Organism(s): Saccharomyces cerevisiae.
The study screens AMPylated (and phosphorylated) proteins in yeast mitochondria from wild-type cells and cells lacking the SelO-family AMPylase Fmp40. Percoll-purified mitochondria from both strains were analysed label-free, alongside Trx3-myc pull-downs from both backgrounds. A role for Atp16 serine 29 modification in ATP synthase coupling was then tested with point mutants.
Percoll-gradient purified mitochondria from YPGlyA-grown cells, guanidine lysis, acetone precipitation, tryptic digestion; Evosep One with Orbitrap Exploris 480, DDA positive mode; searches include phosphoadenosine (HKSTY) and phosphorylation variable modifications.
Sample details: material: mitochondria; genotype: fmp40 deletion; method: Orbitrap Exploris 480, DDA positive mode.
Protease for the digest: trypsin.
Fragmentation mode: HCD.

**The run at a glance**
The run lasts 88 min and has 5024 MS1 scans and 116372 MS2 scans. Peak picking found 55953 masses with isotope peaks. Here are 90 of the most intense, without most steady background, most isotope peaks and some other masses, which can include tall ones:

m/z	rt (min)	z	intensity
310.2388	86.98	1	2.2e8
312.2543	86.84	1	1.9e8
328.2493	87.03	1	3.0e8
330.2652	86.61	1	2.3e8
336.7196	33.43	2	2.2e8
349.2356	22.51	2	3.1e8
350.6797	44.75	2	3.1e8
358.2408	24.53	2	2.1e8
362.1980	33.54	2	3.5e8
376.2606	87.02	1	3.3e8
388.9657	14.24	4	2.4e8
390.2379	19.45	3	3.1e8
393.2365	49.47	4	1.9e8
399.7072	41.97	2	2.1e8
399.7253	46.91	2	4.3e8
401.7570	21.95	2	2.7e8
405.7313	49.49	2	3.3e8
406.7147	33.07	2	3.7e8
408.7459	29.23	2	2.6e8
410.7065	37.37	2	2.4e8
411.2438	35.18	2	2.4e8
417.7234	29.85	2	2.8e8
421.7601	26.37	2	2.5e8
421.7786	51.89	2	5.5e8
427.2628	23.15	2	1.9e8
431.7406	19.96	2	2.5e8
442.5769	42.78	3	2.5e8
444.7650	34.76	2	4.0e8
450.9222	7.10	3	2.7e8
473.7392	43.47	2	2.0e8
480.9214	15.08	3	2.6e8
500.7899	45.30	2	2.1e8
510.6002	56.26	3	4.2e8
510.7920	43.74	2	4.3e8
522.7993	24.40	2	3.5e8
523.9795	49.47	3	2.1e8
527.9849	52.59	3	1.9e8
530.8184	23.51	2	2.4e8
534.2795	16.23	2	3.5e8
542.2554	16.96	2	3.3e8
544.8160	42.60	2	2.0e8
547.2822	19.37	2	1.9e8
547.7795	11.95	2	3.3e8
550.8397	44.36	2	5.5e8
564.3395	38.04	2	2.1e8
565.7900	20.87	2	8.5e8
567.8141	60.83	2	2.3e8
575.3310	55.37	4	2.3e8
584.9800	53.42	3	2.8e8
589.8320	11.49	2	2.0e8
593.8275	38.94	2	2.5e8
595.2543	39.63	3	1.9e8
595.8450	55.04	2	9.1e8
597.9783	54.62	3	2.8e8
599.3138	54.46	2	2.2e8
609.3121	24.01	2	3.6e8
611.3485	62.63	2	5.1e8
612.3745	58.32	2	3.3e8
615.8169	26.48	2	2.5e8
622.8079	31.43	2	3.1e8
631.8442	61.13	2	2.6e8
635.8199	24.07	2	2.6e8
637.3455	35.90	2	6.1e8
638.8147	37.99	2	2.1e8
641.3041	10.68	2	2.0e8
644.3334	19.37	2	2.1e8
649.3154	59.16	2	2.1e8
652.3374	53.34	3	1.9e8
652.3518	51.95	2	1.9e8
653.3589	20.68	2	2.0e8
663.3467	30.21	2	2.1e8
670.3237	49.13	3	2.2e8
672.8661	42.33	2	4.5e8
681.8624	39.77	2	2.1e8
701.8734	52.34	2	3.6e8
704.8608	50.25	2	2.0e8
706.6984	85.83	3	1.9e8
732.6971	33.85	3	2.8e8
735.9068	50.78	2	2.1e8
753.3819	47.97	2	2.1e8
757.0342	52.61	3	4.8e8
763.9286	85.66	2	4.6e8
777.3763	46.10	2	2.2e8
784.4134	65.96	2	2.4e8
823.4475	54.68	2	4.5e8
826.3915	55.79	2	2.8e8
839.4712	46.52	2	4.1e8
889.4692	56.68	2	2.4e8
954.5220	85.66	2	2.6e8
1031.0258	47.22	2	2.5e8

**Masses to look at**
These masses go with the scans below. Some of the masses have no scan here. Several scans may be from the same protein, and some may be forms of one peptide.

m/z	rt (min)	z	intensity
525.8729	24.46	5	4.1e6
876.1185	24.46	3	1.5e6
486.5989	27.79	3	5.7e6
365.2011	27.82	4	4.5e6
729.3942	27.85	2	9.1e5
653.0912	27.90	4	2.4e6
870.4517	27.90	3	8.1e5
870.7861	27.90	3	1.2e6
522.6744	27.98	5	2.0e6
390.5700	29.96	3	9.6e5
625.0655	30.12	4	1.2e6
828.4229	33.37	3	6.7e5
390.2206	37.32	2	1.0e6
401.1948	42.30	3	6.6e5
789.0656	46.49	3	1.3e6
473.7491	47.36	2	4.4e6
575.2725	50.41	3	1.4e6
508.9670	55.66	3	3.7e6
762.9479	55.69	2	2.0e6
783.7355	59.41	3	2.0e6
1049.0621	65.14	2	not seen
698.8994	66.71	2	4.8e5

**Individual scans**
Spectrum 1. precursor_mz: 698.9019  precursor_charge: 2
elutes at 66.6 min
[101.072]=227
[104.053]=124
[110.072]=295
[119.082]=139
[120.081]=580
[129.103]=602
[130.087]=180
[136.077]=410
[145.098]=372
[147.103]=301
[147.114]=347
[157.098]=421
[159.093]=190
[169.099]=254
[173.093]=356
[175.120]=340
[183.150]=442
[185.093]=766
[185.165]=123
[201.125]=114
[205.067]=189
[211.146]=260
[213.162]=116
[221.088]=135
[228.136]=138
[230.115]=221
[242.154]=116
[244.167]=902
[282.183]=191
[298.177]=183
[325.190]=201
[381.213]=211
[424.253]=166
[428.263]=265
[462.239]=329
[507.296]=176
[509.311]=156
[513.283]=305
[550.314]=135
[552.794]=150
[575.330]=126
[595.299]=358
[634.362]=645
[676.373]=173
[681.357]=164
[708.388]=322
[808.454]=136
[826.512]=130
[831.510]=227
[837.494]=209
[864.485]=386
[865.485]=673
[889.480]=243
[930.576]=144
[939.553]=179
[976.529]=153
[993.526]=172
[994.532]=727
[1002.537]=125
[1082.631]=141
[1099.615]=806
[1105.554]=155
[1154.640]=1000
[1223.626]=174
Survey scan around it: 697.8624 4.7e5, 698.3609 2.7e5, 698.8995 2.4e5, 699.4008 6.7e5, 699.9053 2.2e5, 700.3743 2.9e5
Explained peaks:
y1-H2O: 129.103
y1-NH3: 130.087
y1: 147.114
a2: 157.098
immonium W: 159.093
b2: 185.093
b3: 298.177
internal PLN: 325.190
y3: 462.239
y9++: 550.314
y4: 575.330
y5: 676.373
y7: 889.480
y9: 1099.615
Likeliest peptide: SPIPLNVTIWEK, probability 99%
Protein: Probable NADPH:adrenodoxin oxidoreductase, mitochondrial (ARH1, P48360)

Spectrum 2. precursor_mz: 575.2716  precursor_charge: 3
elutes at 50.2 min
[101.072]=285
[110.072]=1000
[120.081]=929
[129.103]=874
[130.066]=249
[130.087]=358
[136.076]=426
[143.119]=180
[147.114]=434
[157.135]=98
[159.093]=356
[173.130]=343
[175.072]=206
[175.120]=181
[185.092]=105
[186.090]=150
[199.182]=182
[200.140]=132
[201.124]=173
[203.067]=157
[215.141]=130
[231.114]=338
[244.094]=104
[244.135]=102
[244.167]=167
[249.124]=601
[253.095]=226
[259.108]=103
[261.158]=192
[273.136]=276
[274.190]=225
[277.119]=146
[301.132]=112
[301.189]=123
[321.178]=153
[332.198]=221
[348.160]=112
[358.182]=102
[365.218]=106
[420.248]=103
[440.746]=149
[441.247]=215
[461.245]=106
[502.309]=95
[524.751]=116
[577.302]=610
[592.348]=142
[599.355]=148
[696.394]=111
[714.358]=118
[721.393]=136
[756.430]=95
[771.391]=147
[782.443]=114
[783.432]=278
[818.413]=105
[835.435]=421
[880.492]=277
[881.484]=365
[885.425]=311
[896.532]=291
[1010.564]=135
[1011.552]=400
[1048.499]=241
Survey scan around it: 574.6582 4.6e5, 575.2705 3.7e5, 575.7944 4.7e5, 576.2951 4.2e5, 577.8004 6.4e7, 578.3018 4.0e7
Explained peaks:
immonium H: 110.072
immonium F: 120.081
y1-H2O: 129.103
y1-NH3: 130.087
immonium Y: 136.076
y1: 147.114
immonium W: 159.093
y2-H2O: 200.140
y2-NH3: 201.124
a2: 249.124
b2-H2O: 259.108
internal NW-CO: 273.136
b2: 277.119
internal NW: 301.132
b3-H2O: 358.182
y3: 365.218
y9++: 524.751
y5: 577.302
y6: 714.358
y7: 771.391
y8: 885.425
y9: 1048.499
Likeliest peptide: EFVNWYNGHPDFAK, probability 99%
Protein: Probable NADPH:adrenodoxin oxidoreductase, mitochondrial (ARH1, P48360)
Likely co-fragmented peptide: DSINEFLANK, 2+, precursor 575.79. Ions: b2 203.067, y2 261.158, y3 332.198, y5 592.348, y6 721.393, y7 835.435

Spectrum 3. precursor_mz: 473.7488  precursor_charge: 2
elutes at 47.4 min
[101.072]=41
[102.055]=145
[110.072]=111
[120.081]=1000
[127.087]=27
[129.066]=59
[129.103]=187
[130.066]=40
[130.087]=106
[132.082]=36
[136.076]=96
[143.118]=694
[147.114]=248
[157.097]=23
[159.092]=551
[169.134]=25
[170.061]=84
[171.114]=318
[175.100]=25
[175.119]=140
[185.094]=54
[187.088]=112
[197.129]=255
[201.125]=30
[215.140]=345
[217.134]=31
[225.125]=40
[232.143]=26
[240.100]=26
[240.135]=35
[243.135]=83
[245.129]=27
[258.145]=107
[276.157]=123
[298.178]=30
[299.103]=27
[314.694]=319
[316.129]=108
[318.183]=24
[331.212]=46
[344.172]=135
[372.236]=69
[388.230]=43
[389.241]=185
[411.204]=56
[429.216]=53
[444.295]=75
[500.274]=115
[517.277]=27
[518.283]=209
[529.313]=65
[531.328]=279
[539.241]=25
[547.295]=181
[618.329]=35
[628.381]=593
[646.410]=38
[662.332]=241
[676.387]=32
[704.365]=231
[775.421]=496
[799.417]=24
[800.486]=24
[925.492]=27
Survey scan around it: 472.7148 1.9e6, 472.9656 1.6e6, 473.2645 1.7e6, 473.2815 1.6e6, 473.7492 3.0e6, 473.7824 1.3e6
Explained peaks:
a1: 102.055
y1-H2O: 129.103
y1-NH3: 130.087
y1: 147.114
immonium W: 159.092
a2: 215.140
b2-H2O: 225.125
b2: 243.135
y2-H2O: 258.145
y2: 276.157
y5-NH3++: 344.172
y3: 389.241
b3-H2O: 411.204
b3: 429.216
y4-H2O: 500.274
y4: 518.283
y5: 704.365
Likeliest peptide: ELWELEK, probability 99%
Protein: Probable NADPH:adrenodoxin oxidoreductase, mitochondrial (ARH1, P48360)

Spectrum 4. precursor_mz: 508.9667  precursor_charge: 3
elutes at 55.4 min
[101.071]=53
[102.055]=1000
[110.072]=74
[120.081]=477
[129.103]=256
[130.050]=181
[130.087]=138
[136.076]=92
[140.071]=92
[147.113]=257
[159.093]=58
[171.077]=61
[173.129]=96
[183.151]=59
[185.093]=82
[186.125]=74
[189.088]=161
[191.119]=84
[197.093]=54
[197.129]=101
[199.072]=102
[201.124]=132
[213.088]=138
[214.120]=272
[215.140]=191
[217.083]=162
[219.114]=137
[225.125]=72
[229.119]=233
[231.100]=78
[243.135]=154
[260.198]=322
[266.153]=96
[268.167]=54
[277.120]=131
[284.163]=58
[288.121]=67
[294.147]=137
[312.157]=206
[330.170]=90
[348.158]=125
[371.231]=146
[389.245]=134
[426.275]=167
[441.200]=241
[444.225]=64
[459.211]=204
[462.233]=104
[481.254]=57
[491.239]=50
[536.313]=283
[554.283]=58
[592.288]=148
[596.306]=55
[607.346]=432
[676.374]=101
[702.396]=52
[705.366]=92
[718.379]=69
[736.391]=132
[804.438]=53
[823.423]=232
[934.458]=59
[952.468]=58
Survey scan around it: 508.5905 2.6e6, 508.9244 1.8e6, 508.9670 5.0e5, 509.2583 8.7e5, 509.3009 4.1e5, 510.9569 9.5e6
Compared with scan 1, this peptide measures about 128.09 Da heavier. The peaks in common include scan 1's y1, y3 and y5. Moved by the same mass: scan 1's b3 to 426.275 (b4 here).
Explained peaks:
immonium E: 102.055
y1-H2O: 129.103
y1-NH3: 130.087
y1: 147.113
immonium W: 159.093
y5-NH3++: 330.170
b4: 426.275
y3-H2O: 444.225
y3: 462.233
y5: 676.374
Likeliest peptide: KSPIPLNVTIWEK, probability 90%
Protein: Probable NADPH:adrenodoxin oxidoreductase, mitochondrial (ARH1, P48360)

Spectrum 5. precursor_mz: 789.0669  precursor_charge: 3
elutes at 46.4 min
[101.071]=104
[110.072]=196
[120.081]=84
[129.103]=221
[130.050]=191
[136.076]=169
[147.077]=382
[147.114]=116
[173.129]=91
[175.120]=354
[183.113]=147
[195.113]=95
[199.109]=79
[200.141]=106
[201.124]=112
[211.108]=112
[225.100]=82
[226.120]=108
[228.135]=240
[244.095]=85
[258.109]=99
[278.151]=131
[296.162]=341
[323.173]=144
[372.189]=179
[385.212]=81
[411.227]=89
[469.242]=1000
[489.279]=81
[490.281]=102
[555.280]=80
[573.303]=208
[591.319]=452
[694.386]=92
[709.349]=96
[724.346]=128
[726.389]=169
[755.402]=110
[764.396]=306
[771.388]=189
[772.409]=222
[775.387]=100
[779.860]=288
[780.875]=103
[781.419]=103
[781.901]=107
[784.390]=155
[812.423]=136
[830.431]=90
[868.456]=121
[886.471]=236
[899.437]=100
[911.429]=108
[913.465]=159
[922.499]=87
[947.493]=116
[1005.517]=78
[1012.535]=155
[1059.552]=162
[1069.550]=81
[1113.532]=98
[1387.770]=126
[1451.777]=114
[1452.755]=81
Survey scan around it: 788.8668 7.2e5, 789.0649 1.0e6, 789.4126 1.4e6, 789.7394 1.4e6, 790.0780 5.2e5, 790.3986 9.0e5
Explained peaks:
immonium Q: 101.071
y1-H2O: 129.103
immonium Y: 136.076
y2-NH3++: 147.077
y1: 147.114
a2: 200.141
b2-NH3: 211.108
b2: 228.135
y3: 411.227
y12-CH4SO++: 694.386
y12++: 726.389
y13-H2O++: 781.419
b14-H2O++: 781.901
y7: 899.437
y16++: 947.493
y9: 1113.532
y12-CH4SO: 1387.770
y12: 1451.777
Likeliest peptide: LNEDNSLQPLKDVNNIM[+15.9949]TYK, probability 90%
Protein: Probable NADPH:adrenodoxin oxidoreductase, mitochondrial (ARH1, P48360)
Likely co-fragmented peptide: VTPSLSSTPAAPPTPPTPPTPPQQ, 3+, precursor 789.42. Ions: b2 201.124, y3 372.189, b4 385.212, y4 469.242, y7 764.396, b11 1012.535, y10 1059.552

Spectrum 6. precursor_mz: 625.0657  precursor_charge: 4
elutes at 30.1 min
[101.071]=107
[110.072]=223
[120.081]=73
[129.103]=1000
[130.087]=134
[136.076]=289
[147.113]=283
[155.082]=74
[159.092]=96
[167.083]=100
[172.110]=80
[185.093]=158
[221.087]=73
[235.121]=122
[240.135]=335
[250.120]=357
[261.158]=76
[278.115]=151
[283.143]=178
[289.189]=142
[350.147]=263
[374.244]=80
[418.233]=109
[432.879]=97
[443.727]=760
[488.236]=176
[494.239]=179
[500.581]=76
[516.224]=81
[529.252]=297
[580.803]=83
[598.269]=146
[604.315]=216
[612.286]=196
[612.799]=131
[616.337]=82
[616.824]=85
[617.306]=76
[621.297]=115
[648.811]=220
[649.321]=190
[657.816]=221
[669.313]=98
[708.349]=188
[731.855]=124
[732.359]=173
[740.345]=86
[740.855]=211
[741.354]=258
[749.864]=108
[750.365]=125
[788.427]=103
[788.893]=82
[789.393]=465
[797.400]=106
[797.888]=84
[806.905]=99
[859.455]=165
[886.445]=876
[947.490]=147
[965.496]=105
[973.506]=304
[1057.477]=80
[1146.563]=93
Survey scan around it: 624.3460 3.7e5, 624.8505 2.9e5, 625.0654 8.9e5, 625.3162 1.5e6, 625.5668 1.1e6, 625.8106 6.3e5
Explained peaks:
immonium Q: 101.071
immonium H: 110.072
y1-H2O: 129.103
y1-NH3: 130.087
y1: 147.113
internal PG: 155.082
immonium W: 159.092
internal PS-H2O: 167.083
internal PS: 185.093
internal PH: 235.121
b2-H2O: 240.135
internal PGQ: 283.143
y3: 289.189
internal PHD: 350.147
y4: 418.233
y8++: 443.727
internal PGQWE: 598.269
y5: 604.315
b11-H2O++: 648.811
b11++: 657.816
internal PM[+15.9949]LHNV: 708.349
b13-H2O++: 740.855
b13-NH3++: 741.354
b13++: 749.864
b13++ 13C: 750.365
y7: 789.393
b14-H2O++: 797.400
b14-NH3++: 797.888
y8: 886.445
b8-H2O: 947.490
b8: 965.496
Likeliest peptide: EKPM[+15.9949]LHNVPHDPSLPGQWEAAK, probability 90%
Protein: Cytochrome c oxidase assembly protein COX20, mitochondrial (COX20, Q04935)

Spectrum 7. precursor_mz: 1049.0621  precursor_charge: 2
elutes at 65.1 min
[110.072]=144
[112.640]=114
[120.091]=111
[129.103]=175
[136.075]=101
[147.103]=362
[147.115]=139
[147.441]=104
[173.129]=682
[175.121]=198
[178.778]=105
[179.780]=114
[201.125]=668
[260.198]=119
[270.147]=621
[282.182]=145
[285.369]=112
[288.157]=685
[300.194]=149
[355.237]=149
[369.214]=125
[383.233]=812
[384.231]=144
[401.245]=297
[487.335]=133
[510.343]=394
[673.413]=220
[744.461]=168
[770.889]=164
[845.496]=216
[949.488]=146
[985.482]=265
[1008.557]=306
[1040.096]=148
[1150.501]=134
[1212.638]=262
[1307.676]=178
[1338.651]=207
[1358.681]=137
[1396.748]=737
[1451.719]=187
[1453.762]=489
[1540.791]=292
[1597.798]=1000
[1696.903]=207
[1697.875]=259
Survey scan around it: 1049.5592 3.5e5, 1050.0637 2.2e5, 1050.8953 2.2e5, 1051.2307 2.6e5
Explained peaks:
immonium H: 110.072
y1-H2O: 129.103
immonium Y: 136.075
y1: 147.115
a2: 173.129
b2: 201.125
y2: 260.198
b3-H2O: 270.147
internal VSI-H2O: 282.182
b3: 288.157
internal VSI: 300.194
b4-H2O: 383.233
b4: 401.245
y4: 510.343
y5: 673.413
y14++: 770.889
y7: 845.496
y8: 1008.557
y10: 1212.638
y12: 1396.748
y13: 1453.762
y14: 1540.791
y15: 1597.798
y16: 1696.903
Likeliest peptide: TVSIVGSGPSGFYTAYHLLK, probability 99%
Protein: Probable NADPH:adrenodoxin oxidoreductase, mitochondrial (ARH1, P48360)

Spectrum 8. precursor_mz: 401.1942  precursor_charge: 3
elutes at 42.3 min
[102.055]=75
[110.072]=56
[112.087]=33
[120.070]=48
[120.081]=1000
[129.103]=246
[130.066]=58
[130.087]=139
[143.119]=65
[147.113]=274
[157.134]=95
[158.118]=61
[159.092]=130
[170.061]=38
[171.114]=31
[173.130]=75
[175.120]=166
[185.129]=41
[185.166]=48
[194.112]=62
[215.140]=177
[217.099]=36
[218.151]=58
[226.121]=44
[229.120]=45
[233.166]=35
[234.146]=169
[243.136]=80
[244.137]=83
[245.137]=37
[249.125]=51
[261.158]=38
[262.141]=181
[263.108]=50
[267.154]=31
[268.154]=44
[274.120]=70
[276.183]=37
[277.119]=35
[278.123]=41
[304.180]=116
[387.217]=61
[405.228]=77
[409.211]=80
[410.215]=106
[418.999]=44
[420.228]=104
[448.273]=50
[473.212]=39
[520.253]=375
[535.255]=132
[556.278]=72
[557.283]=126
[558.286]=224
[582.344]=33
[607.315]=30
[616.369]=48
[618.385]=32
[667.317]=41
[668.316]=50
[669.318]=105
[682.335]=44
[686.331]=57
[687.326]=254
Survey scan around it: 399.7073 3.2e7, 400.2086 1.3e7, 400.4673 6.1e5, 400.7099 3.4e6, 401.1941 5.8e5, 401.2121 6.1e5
Explained peaks:
immonium R-NH3: 112.087
immonium F: 120.081
y1-H2O: 129.103
y1-NH3: 130.087
y1: 147.113
immonium W: 159.092
b3-H2O++: 194.112
y2: 234.146
internal FT: 249.125
internal WS: 274.120
a2: 276.183
b2: 304.180
b3-H2O: 387.217
b3: 405.228
y3: 420.228
b4: 520.253
y4: 535.255
b5: 667.317
y5: 682.335
Likeliest peptide: RFTDFDWSK, probability 99%
Protein: Probable NADPH:adrenodoxin oxidoreductase, mitochondrial (ARH1, P48360)

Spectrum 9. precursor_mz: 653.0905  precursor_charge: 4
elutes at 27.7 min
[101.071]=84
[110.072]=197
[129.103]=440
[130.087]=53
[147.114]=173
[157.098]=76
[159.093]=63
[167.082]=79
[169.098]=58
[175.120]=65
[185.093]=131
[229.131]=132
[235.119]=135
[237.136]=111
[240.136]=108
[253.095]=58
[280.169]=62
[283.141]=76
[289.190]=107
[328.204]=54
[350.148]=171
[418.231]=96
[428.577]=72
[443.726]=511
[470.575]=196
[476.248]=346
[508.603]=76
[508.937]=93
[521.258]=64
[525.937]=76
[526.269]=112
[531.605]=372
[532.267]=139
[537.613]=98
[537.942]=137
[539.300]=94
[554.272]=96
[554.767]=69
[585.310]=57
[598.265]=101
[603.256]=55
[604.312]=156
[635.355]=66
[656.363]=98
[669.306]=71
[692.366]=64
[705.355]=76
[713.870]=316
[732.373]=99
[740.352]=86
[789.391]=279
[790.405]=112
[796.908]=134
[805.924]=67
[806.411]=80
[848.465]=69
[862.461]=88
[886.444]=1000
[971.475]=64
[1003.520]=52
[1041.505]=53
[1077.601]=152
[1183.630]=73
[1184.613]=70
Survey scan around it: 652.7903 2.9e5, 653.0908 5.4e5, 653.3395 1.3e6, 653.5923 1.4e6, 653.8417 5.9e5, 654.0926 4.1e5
Relative to scan 6, this peptide measures about 112.10 Da heavier. Recurring here: scan 6's y1, y3, y4, y5, y7, y8 and y8++. Shifted by that mass, divided by the ion's charge: that scan's b8 to 1077.601 (b9 here), b11++ to 713.870 (b12++ here), b13++ to 805.924 (b14++ here).
Explained peaks:
immonium Q: 101.071
immonium H: 110.072
y1-H2O: 129.103
y1-NH3: 130.087
y1: 147.114
internal PS-CO: 157.098
immonium W: 159.093
internal PS-H2O: 167.082
internal PS: 185.093
internal PH: 235.119
b2-H2O: 240.136
internal HD: 253.095
internal PGQ: 283.141
y3: 289.190
internal PHD: 350.148
y4: 418.231
y8++: 443.726
b12+++: 476.248
b13+++: 508.603
b13+++ 13C: 508.937
b14+++: 537.613
b9++: 539.300
internal PGQWE: 598.265
y5: 604.312
b11++: 656.363
internal PGQWEA: 669.306
b12-NH3++: 705.355
b12++: 713.870
y6: 732.373
y7: 789.391
b14-H2O++: 796.908
b14++: 805.924
b15++: 862.461
y8: 886.444
b18++: 1003.520
b9: 1077.601
y11: 1183.630
Likeliest peptide: KEKPMLHNVPHDPSLPGQWEAAK, probability 99%
Protein: Cytochrome c oxidase assembly protein COX20, mitochondrial (COX20, Q04935)

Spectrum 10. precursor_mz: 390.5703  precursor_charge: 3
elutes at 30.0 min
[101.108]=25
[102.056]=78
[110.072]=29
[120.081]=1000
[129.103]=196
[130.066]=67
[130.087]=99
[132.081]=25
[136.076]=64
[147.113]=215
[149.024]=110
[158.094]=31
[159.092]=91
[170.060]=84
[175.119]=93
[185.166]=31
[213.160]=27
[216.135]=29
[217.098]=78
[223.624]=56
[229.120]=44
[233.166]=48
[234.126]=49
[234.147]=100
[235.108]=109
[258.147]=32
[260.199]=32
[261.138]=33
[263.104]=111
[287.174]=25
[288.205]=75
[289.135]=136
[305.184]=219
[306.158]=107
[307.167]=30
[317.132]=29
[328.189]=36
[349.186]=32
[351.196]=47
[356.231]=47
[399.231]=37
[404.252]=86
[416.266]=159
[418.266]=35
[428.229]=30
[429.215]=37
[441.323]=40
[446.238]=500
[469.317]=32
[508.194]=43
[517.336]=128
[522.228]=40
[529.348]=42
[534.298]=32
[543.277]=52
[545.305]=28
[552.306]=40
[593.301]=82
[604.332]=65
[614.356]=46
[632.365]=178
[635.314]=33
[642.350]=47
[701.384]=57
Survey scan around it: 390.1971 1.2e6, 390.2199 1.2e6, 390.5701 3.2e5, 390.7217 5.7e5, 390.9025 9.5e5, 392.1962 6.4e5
Explained peaks:
a1: 101.108
immonium E: 102.056
y1-H2O: 129.103
y1-NH3: 130.087
y1: 147.113
y3-H2O: 287.174
y3: 305.184
y7++: 351.196
b3: 356.231
y4: 418.266
a4: 441.323
b4: 469.317
y6: 604.332
y7: 701.384
Likeliest peptide: KLNIPGELGTK, probability 99%
Protein: Probable NADPH:adrenodoxin oxidoreductase, mitochondrial (ARH1, P48360)

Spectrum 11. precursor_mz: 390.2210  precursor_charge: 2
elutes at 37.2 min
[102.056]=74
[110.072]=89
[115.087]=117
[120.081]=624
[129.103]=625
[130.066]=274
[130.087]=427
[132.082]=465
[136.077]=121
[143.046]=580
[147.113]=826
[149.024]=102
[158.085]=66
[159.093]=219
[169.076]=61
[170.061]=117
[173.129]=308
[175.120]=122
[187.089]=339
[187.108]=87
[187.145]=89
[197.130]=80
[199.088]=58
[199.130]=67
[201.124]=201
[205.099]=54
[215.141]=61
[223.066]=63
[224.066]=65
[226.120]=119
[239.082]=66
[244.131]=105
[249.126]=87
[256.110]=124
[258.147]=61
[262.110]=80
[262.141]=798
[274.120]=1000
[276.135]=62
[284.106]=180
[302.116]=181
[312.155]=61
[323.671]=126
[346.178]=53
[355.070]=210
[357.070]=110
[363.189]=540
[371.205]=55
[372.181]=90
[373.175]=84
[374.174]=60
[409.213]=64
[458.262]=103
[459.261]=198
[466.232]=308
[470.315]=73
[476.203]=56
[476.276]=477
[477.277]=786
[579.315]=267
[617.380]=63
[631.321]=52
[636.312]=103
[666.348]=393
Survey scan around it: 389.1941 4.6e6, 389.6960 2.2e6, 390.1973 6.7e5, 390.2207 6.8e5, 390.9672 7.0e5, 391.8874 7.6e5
Explained peaks:
immonium F: 120.081
y1-H2O: 129.103
y1-NH3: 130.087
y1: 147.113
a2: 173.129
b2: 201.124
y2-H2O: 244.131
internal SIG: 258.147
y2: 262.141
y3: 409.213
y4: 466.232
y5: 579.315
y6: 666.348
Likeliest peptide: LSIGFDK, probability 99%
Protein: Probable NADPH:adrenodoxin oxidoreductase, mitochondrial (ARH1, P48360)

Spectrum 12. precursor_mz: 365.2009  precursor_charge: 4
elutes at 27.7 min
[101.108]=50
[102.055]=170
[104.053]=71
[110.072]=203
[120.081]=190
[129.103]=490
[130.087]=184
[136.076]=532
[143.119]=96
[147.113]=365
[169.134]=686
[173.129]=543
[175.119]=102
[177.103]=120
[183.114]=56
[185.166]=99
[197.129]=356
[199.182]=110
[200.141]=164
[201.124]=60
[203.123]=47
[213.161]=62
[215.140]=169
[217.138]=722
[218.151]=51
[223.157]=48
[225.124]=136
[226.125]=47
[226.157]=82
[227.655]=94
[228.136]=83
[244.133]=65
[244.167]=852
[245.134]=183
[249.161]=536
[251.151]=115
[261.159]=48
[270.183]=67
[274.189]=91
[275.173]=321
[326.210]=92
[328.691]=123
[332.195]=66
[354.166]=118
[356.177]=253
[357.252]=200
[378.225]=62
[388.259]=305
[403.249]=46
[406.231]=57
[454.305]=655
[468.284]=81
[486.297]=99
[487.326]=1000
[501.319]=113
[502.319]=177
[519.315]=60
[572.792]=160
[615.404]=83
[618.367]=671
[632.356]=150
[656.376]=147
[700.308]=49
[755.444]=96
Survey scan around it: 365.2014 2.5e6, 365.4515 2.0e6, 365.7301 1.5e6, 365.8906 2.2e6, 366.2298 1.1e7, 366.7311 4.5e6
Explained peaks:
immonium K: 101.108
immonium H: 110.072
immonium F: 120.081
y1-H2O: 129.103
y1-NH3: 130.087
y1: 147.113
a2: 173.129
b2-H2O: 183.114
b2: 201.124
y2-NH3: 244.133
y2: 261.159
y3: 332.195
y10++: 572.792
Likeliest peptide: LSIGFDKDHIANK, probability 90%
Protein: Probable NADPH:adrenodoxin oxidoreductase, mitochondrial (ARH1, P48360)

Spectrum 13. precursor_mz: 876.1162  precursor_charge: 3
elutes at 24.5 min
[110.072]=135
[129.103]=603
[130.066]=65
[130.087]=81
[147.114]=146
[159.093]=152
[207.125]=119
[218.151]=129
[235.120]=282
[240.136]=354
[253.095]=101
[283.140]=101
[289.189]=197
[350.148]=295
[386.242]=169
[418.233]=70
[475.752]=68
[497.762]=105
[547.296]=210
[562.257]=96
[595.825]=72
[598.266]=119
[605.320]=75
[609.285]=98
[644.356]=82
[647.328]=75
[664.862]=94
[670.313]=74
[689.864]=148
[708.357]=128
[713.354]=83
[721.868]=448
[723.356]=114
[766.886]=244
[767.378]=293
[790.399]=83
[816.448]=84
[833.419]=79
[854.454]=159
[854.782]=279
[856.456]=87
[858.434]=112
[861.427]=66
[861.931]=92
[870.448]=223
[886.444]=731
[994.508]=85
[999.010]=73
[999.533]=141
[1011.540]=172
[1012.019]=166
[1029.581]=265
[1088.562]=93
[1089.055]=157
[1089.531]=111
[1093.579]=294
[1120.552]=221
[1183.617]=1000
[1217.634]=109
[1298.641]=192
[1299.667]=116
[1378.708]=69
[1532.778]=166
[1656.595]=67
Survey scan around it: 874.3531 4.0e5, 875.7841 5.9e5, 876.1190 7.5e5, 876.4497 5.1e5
Explained peaks:
immonium H: 110.072
y1-H2O: 129.103
y1-NH3: 130.087
y1: 147.114
immonium W: 159.093
internal PH-CO: 207.125
y2: 218.151
internal PH: 235.120
b2-H2O: 240.136
internal HD: 253.095
internal PGQ: 283.140
y3: 289.189
internal PHD: 350.148
b3: 386.242
y4: 418.233
b8++: 497.762
b9++: 547.296
b10++: 595.825
internal PGQWE: 598.266
internal PM[+15.9949]LHN: 609.285
internal PM[+15.9949]LHNV: 708.357
b12-NH3++: 713.354
b12++: 721.868
y14++: 766.886
precursor-CH4SO+++: 854.454
precursor-CH4SO+++ 13C: 854.782
b15-NH3++: 861.931
b15++: 870.448
y8: 886.444
b8: 994.508
y9: 999.533
b18++: 1011.540
y20-CH4SO++: 1088.562
y20-CH4SO++ 13C: 1089.055
b9: 1093.579
y20++: 1120.552
y11: 1183.617
y12: 1298.641
y14: 1532.778
Likeliest peptide: KEKPM[+15.9949]LHNVPHDPSLPGQWEAAK isolated at M+1, probability 99%
Protein: Cytochrome c oxidase assembly protein COX20, mitochondrial (COX20, Q04935)

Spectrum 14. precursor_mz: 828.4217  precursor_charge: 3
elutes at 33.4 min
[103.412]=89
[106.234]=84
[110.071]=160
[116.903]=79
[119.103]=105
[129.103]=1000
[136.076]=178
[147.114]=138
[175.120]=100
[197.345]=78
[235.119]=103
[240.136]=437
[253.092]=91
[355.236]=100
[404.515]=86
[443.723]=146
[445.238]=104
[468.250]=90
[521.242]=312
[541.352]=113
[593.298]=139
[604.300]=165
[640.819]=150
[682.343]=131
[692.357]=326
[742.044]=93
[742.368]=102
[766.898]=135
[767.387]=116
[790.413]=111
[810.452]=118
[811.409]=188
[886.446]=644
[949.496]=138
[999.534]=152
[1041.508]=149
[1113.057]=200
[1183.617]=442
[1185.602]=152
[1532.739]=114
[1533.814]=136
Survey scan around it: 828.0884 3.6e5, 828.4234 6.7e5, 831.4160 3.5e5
Explained peaks:
immonium H: 110.071
y1-H2O: 129.103
y1: 147.114
b2-H2O: 240.136
y8++: 443.723
y5: 604.300
b11-H2O++: 640.819
internal PMLHNV: 692.357
y20+++: 742.044
y8: 886.446
b8: 949.496
y9: 999.534
b10: 1183.617
y14: 1532.739
Likeliest peptide: EKPMLHNVPHDPSLPGQWEAAK isolated at M+2, probability 90%
Protein: Cytochrome c oxidase assembly protein COX20, mitochondrial (COX20, Q04935)

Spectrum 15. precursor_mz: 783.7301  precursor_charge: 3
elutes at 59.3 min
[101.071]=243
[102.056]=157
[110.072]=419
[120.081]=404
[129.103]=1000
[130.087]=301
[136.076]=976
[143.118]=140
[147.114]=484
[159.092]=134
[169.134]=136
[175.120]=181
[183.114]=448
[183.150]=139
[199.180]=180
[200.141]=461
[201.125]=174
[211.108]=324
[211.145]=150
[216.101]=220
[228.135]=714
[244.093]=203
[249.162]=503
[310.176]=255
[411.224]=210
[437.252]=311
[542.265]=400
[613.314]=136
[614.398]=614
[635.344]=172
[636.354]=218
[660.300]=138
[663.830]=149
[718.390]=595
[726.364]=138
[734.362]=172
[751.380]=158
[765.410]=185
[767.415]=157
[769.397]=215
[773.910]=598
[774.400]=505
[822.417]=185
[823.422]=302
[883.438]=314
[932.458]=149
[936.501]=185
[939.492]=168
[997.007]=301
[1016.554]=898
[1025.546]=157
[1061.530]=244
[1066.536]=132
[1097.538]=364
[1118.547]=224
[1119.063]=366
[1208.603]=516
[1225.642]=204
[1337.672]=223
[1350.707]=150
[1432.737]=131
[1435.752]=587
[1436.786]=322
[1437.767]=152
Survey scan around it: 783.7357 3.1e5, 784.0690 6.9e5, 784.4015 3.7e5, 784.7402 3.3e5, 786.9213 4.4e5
Against scan 5, the neutral mass is about 16.01 Da lighter. The peaks in common include scan 5's b2, y1 and y3. Shifted by that mass, divided by the ion's charge: that scan's y7 to 883.438, y9 to 1097.538, y12 to 1435.752, y12++ to 718.390, y16++ to 939.492.
Explained peaks:
immonium Q: 101.071
immonium E: 102.056
y1-H2O: 129.103
y1-NH3: 130.087
immonium Y: 136.076
y1: 147.114
internal SL-H2O: 183.114
internal PL-CO: 183.150
a2: 200.141
internal SL: 201.125
b2-NH3: 211.108
internal PL: 211.145
b2: 228.135
internal NE: 244.093
y2: 310.176
y3: 411.224
y4: 542.265
y10++: 613.314
y12++: 718.390
y6-H2O: 751.380
y6: 769.397
y13-NH3++: 773.910
y7: 883.438
y16++: 939.492
y17++: 997.007
y18++: 1061.530
y9: 1097.538
y19++: 1118.547
y10-NH3: 1208.603
y10: 1225.642
y12: 1435.752
Likeliest peptide: LNEDNSLQPLKDVNNIMTYK, probability 90%
Protein: Probable NADPH:adrenodoxin oxidoreductase, mitochondrial (ARH1, P48360)

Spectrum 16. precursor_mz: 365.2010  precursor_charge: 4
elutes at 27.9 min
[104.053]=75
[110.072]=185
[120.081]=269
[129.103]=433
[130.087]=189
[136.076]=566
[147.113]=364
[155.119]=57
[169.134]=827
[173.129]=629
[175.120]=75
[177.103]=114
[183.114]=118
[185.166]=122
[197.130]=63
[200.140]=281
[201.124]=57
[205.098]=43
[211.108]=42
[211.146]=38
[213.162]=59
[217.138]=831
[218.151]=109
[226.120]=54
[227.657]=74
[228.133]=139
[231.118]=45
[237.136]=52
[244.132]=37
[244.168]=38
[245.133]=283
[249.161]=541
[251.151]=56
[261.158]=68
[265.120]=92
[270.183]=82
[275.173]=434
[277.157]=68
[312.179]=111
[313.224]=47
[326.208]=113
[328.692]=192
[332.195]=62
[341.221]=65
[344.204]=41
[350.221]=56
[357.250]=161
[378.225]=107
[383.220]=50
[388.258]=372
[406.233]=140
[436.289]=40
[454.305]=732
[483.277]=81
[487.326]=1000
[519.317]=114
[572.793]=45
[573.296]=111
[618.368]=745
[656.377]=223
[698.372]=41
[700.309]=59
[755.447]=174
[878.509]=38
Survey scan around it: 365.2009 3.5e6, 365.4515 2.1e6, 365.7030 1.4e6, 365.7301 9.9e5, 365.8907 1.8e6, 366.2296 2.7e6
The same precursor as scan 12 and at about the same time. Shared peaks include scan 12's b2, y1, y2, y3 and y10++.
Explained peaks:
immonium H: 110.072
immonium F: 120.081
y1-H2O: 129.103
y1-NH3: 130.087
y1: 147.113
a2: 173.129
b2-H2O: 183.114
b2: 201.124
y2-NH3: 244.132
y2: 261.158
y3: 332.195
y10++: 572.793
Likeliest peptide: LSIGFDKDHIANK, probability 90%
Protein: Probable NADPH:adrenodoxin oxidoreductase, mitochondrial (ARH1, P48360)

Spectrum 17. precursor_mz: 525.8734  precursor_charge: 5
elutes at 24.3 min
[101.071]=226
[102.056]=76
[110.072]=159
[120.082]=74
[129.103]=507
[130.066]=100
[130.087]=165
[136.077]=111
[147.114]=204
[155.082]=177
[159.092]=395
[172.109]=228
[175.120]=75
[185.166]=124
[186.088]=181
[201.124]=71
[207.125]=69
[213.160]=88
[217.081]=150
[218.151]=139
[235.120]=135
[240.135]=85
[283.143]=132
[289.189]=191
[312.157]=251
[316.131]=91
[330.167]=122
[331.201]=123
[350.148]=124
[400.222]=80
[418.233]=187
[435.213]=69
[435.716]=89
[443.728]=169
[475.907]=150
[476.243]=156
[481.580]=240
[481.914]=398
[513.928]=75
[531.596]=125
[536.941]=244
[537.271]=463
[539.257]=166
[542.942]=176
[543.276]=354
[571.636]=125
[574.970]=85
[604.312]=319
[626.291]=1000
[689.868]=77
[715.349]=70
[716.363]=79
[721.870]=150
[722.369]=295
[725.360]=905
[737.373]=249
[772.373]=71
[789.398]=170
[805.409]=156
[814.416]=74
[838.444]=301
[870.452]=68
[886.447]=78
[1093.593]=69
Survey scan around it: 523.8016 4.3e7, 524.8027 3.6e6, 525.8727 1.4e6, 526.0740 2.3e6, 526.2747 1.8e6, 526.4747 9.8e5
Against scan 9, the neutral mass is about 16.00 Da heavier. Shared peaks include scan 9's y1, y3, y4, y5, y7, y8 and y8++. Moved by the same mass, divided by the ion's charge: scan 9's b9 to 1093.593, b12++ to 721.870, b12+++ to 481.580, b13+++ to 513.928, b14+++ to 542.942.
Explained peaks:
immonium Q: 101.071
immonium E: 102.056
immonium H: 110.072
y1-H2O: 129.103
y1-NH3: 130.087
y1: 147.114
immonium W: 159.092
y2-NH3: 201.124
y2: 218.151
b2-H2O: 240.135
internal PGQ: 283.143
y3: 289.189
internal PHD: 350.148
y4-H2O: 400.222
y4: 418.233
y8-NH3++: 435.213
y8++: 443.728
b12+++: 481.580
b12+++ 13C: 481.914
b13+++: 513.928
b14+++: 542.942
y5: 604.312
y6-NH3: 715.349
b12++: 721.870
y7-NH3: 772.373
y7: 789.398
b14-NH3++: 805.409
b15++: 870.452
y8: 886.447
b9: 1093.593
Likeliest peptide: KEKPM[+15.9949]LHNVPHDPSLPGQWEAAK, probability 99%
Protein: Cytochrome c oxidase assembly protein COX20, mitochondrial (COX20, Q04935)

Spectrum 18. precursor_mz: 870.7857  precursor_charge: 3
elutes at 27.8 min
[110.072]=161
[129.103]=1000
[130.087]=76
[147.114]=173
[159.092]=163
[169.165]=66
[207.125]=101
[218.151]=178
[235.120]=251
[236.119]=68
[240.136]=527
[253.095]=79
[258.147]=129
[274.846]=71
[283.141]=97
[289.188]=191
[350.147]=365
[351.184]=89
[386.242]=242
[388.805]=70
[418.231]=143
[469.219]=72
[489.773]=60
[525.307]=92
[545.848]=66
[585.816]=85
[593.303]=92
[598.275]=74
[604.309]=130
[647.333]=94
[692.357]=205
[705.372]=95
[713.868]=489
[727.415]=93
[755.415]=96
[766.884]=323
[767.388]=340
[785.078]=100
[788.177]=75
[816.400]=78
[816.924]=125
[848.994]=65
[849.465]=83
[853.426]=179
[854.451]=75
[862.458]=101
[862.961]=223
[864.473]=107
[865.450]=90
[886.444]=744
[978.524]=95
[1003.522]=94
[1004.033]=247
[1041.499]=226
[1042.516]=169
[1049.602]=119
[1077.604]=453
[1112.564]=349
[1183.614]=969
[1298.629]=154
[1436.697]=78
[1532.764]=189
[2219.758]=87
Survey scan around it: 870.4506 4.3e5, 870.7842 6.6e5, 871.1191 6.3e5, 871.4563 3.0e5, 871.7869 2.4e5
Explained peaks:
immonium H: 110.072
y1-H2O: 129.103
y1-NH3: 130.087
y1: 147.114
immonium W: 159.092
internal PH-CO: 207.125
y2: 218.151
internal PH: 235.120
b2-H2O: 240.136
internal HD: 253.095
b2: 258.147
internal PGQ: 283.141
y3: 289.188
internal PHD: 350.147
b3: 386.242
y4: 418.231
internal PGQW: 469.219
y5: 604.309
internal PMLHNV: 692.357
b12++: 713.868
b6: 727.415
y14++: 766.884
y14++ 13C: 767.388
y15++: 816.400
b15++: 862.458
b15++ 13C: 862.961
b7: 864.473
y8: 886.444
b8: 978.524
b18++: 1003.522
a9: 1049.602
b9: 1077.604
y20++: 1112.564
y11: 1183.614
y12: 1298.629
y14: 1532.764
Likeliest peptide: KEKPMLHNVPHDPSLPGQWEAAK isolated at M+1, probability 99%
Protein: Cytochrome c oxidase assembly protein COX20, mitochondrial (COX20, Q04935)

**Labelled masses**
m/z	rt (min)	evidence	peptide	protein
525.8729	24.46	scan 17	KEKPM[+15.9949]LHNVPHDPSLPGQWEAAK	COX20
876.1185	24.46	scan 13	KEKPM[+15.9949]LHNVPHDPSLPGQWEAAK isolated at M+1	COX20
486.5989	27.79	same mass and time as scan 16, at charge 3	LSIGFDKDHIANK	ARH1
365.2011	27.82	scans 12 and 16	LSIGFDKDHIANK	ARH1
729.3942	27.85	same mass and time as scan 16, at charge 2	LSIGFDKDHIANK	ARH1
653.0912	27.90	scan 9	KEKPMLHNVPHDPSLPGQWEAAK	COX20
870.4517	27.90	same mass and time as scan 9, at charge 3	KEKPMLHNVPHDPSLPGQWEAAK	COX20
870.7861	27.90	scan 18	KEKPMLHNVPHDPSLPGQWEAAK isolated at M+1	COX20
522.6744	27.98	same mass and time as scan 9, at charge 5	KEKPMLHNVPHDPSLPGQWEAAK	COX20
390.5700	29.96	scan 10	KLNIPGELGTK	ARH1
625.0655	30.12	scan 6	EKPM[+15.9949]LHNVPHDPSLPGQWEAAK	COX20
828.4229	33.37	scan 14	EKPMLHNVPHDPSLPGQWEAAK isolated at M+2	COX20
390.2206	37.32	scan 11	LSIGFDK	ARH1
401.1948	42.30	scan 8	RFTDFDWSK	ARH1
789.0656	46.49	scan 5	LNEDNSLQPLKDVNNIM[+15.9949]TYK	ARH1
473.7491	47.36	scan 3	ELWELEK	ARH1
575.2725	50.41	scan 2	EFVNWYNGHPDFAK	ARH1
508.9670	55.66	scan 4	KSPIPLNVTIWEK	ARH1
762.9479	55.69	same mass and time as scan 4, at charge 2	KSPIPLNVTIWEK	ARH1
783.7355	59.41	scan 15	LNEDNSLQPLKDVNNIMTYK	ARH1
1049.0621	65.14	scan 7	TVSIVGSGPSGFYTAYHLLK	ARH1
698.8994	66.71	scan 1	SPIPLNVTIWEK	ARH1

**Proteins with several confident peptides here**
- Scans 1, 2, 3, 4, 5, 7, 8, 10, 11, 12, 15 and 16: 10 peptides of Probable NADPH:adrenodoxin oxidoreductase, mitochondrial (ARH1, P48360). These scans cover residues 17-49, 127-137, 144-157, 160-168, 238-244, 335-354 and 375-387 of its 493 residues.
- Scans 6, 9, 13, 14, 17 and 18: 2 peptides of Cytochrome c oxidase assembly protein COX20, mitochondrial (COX20, Q04935). These scans cover residues 156-178 of its 205 residues.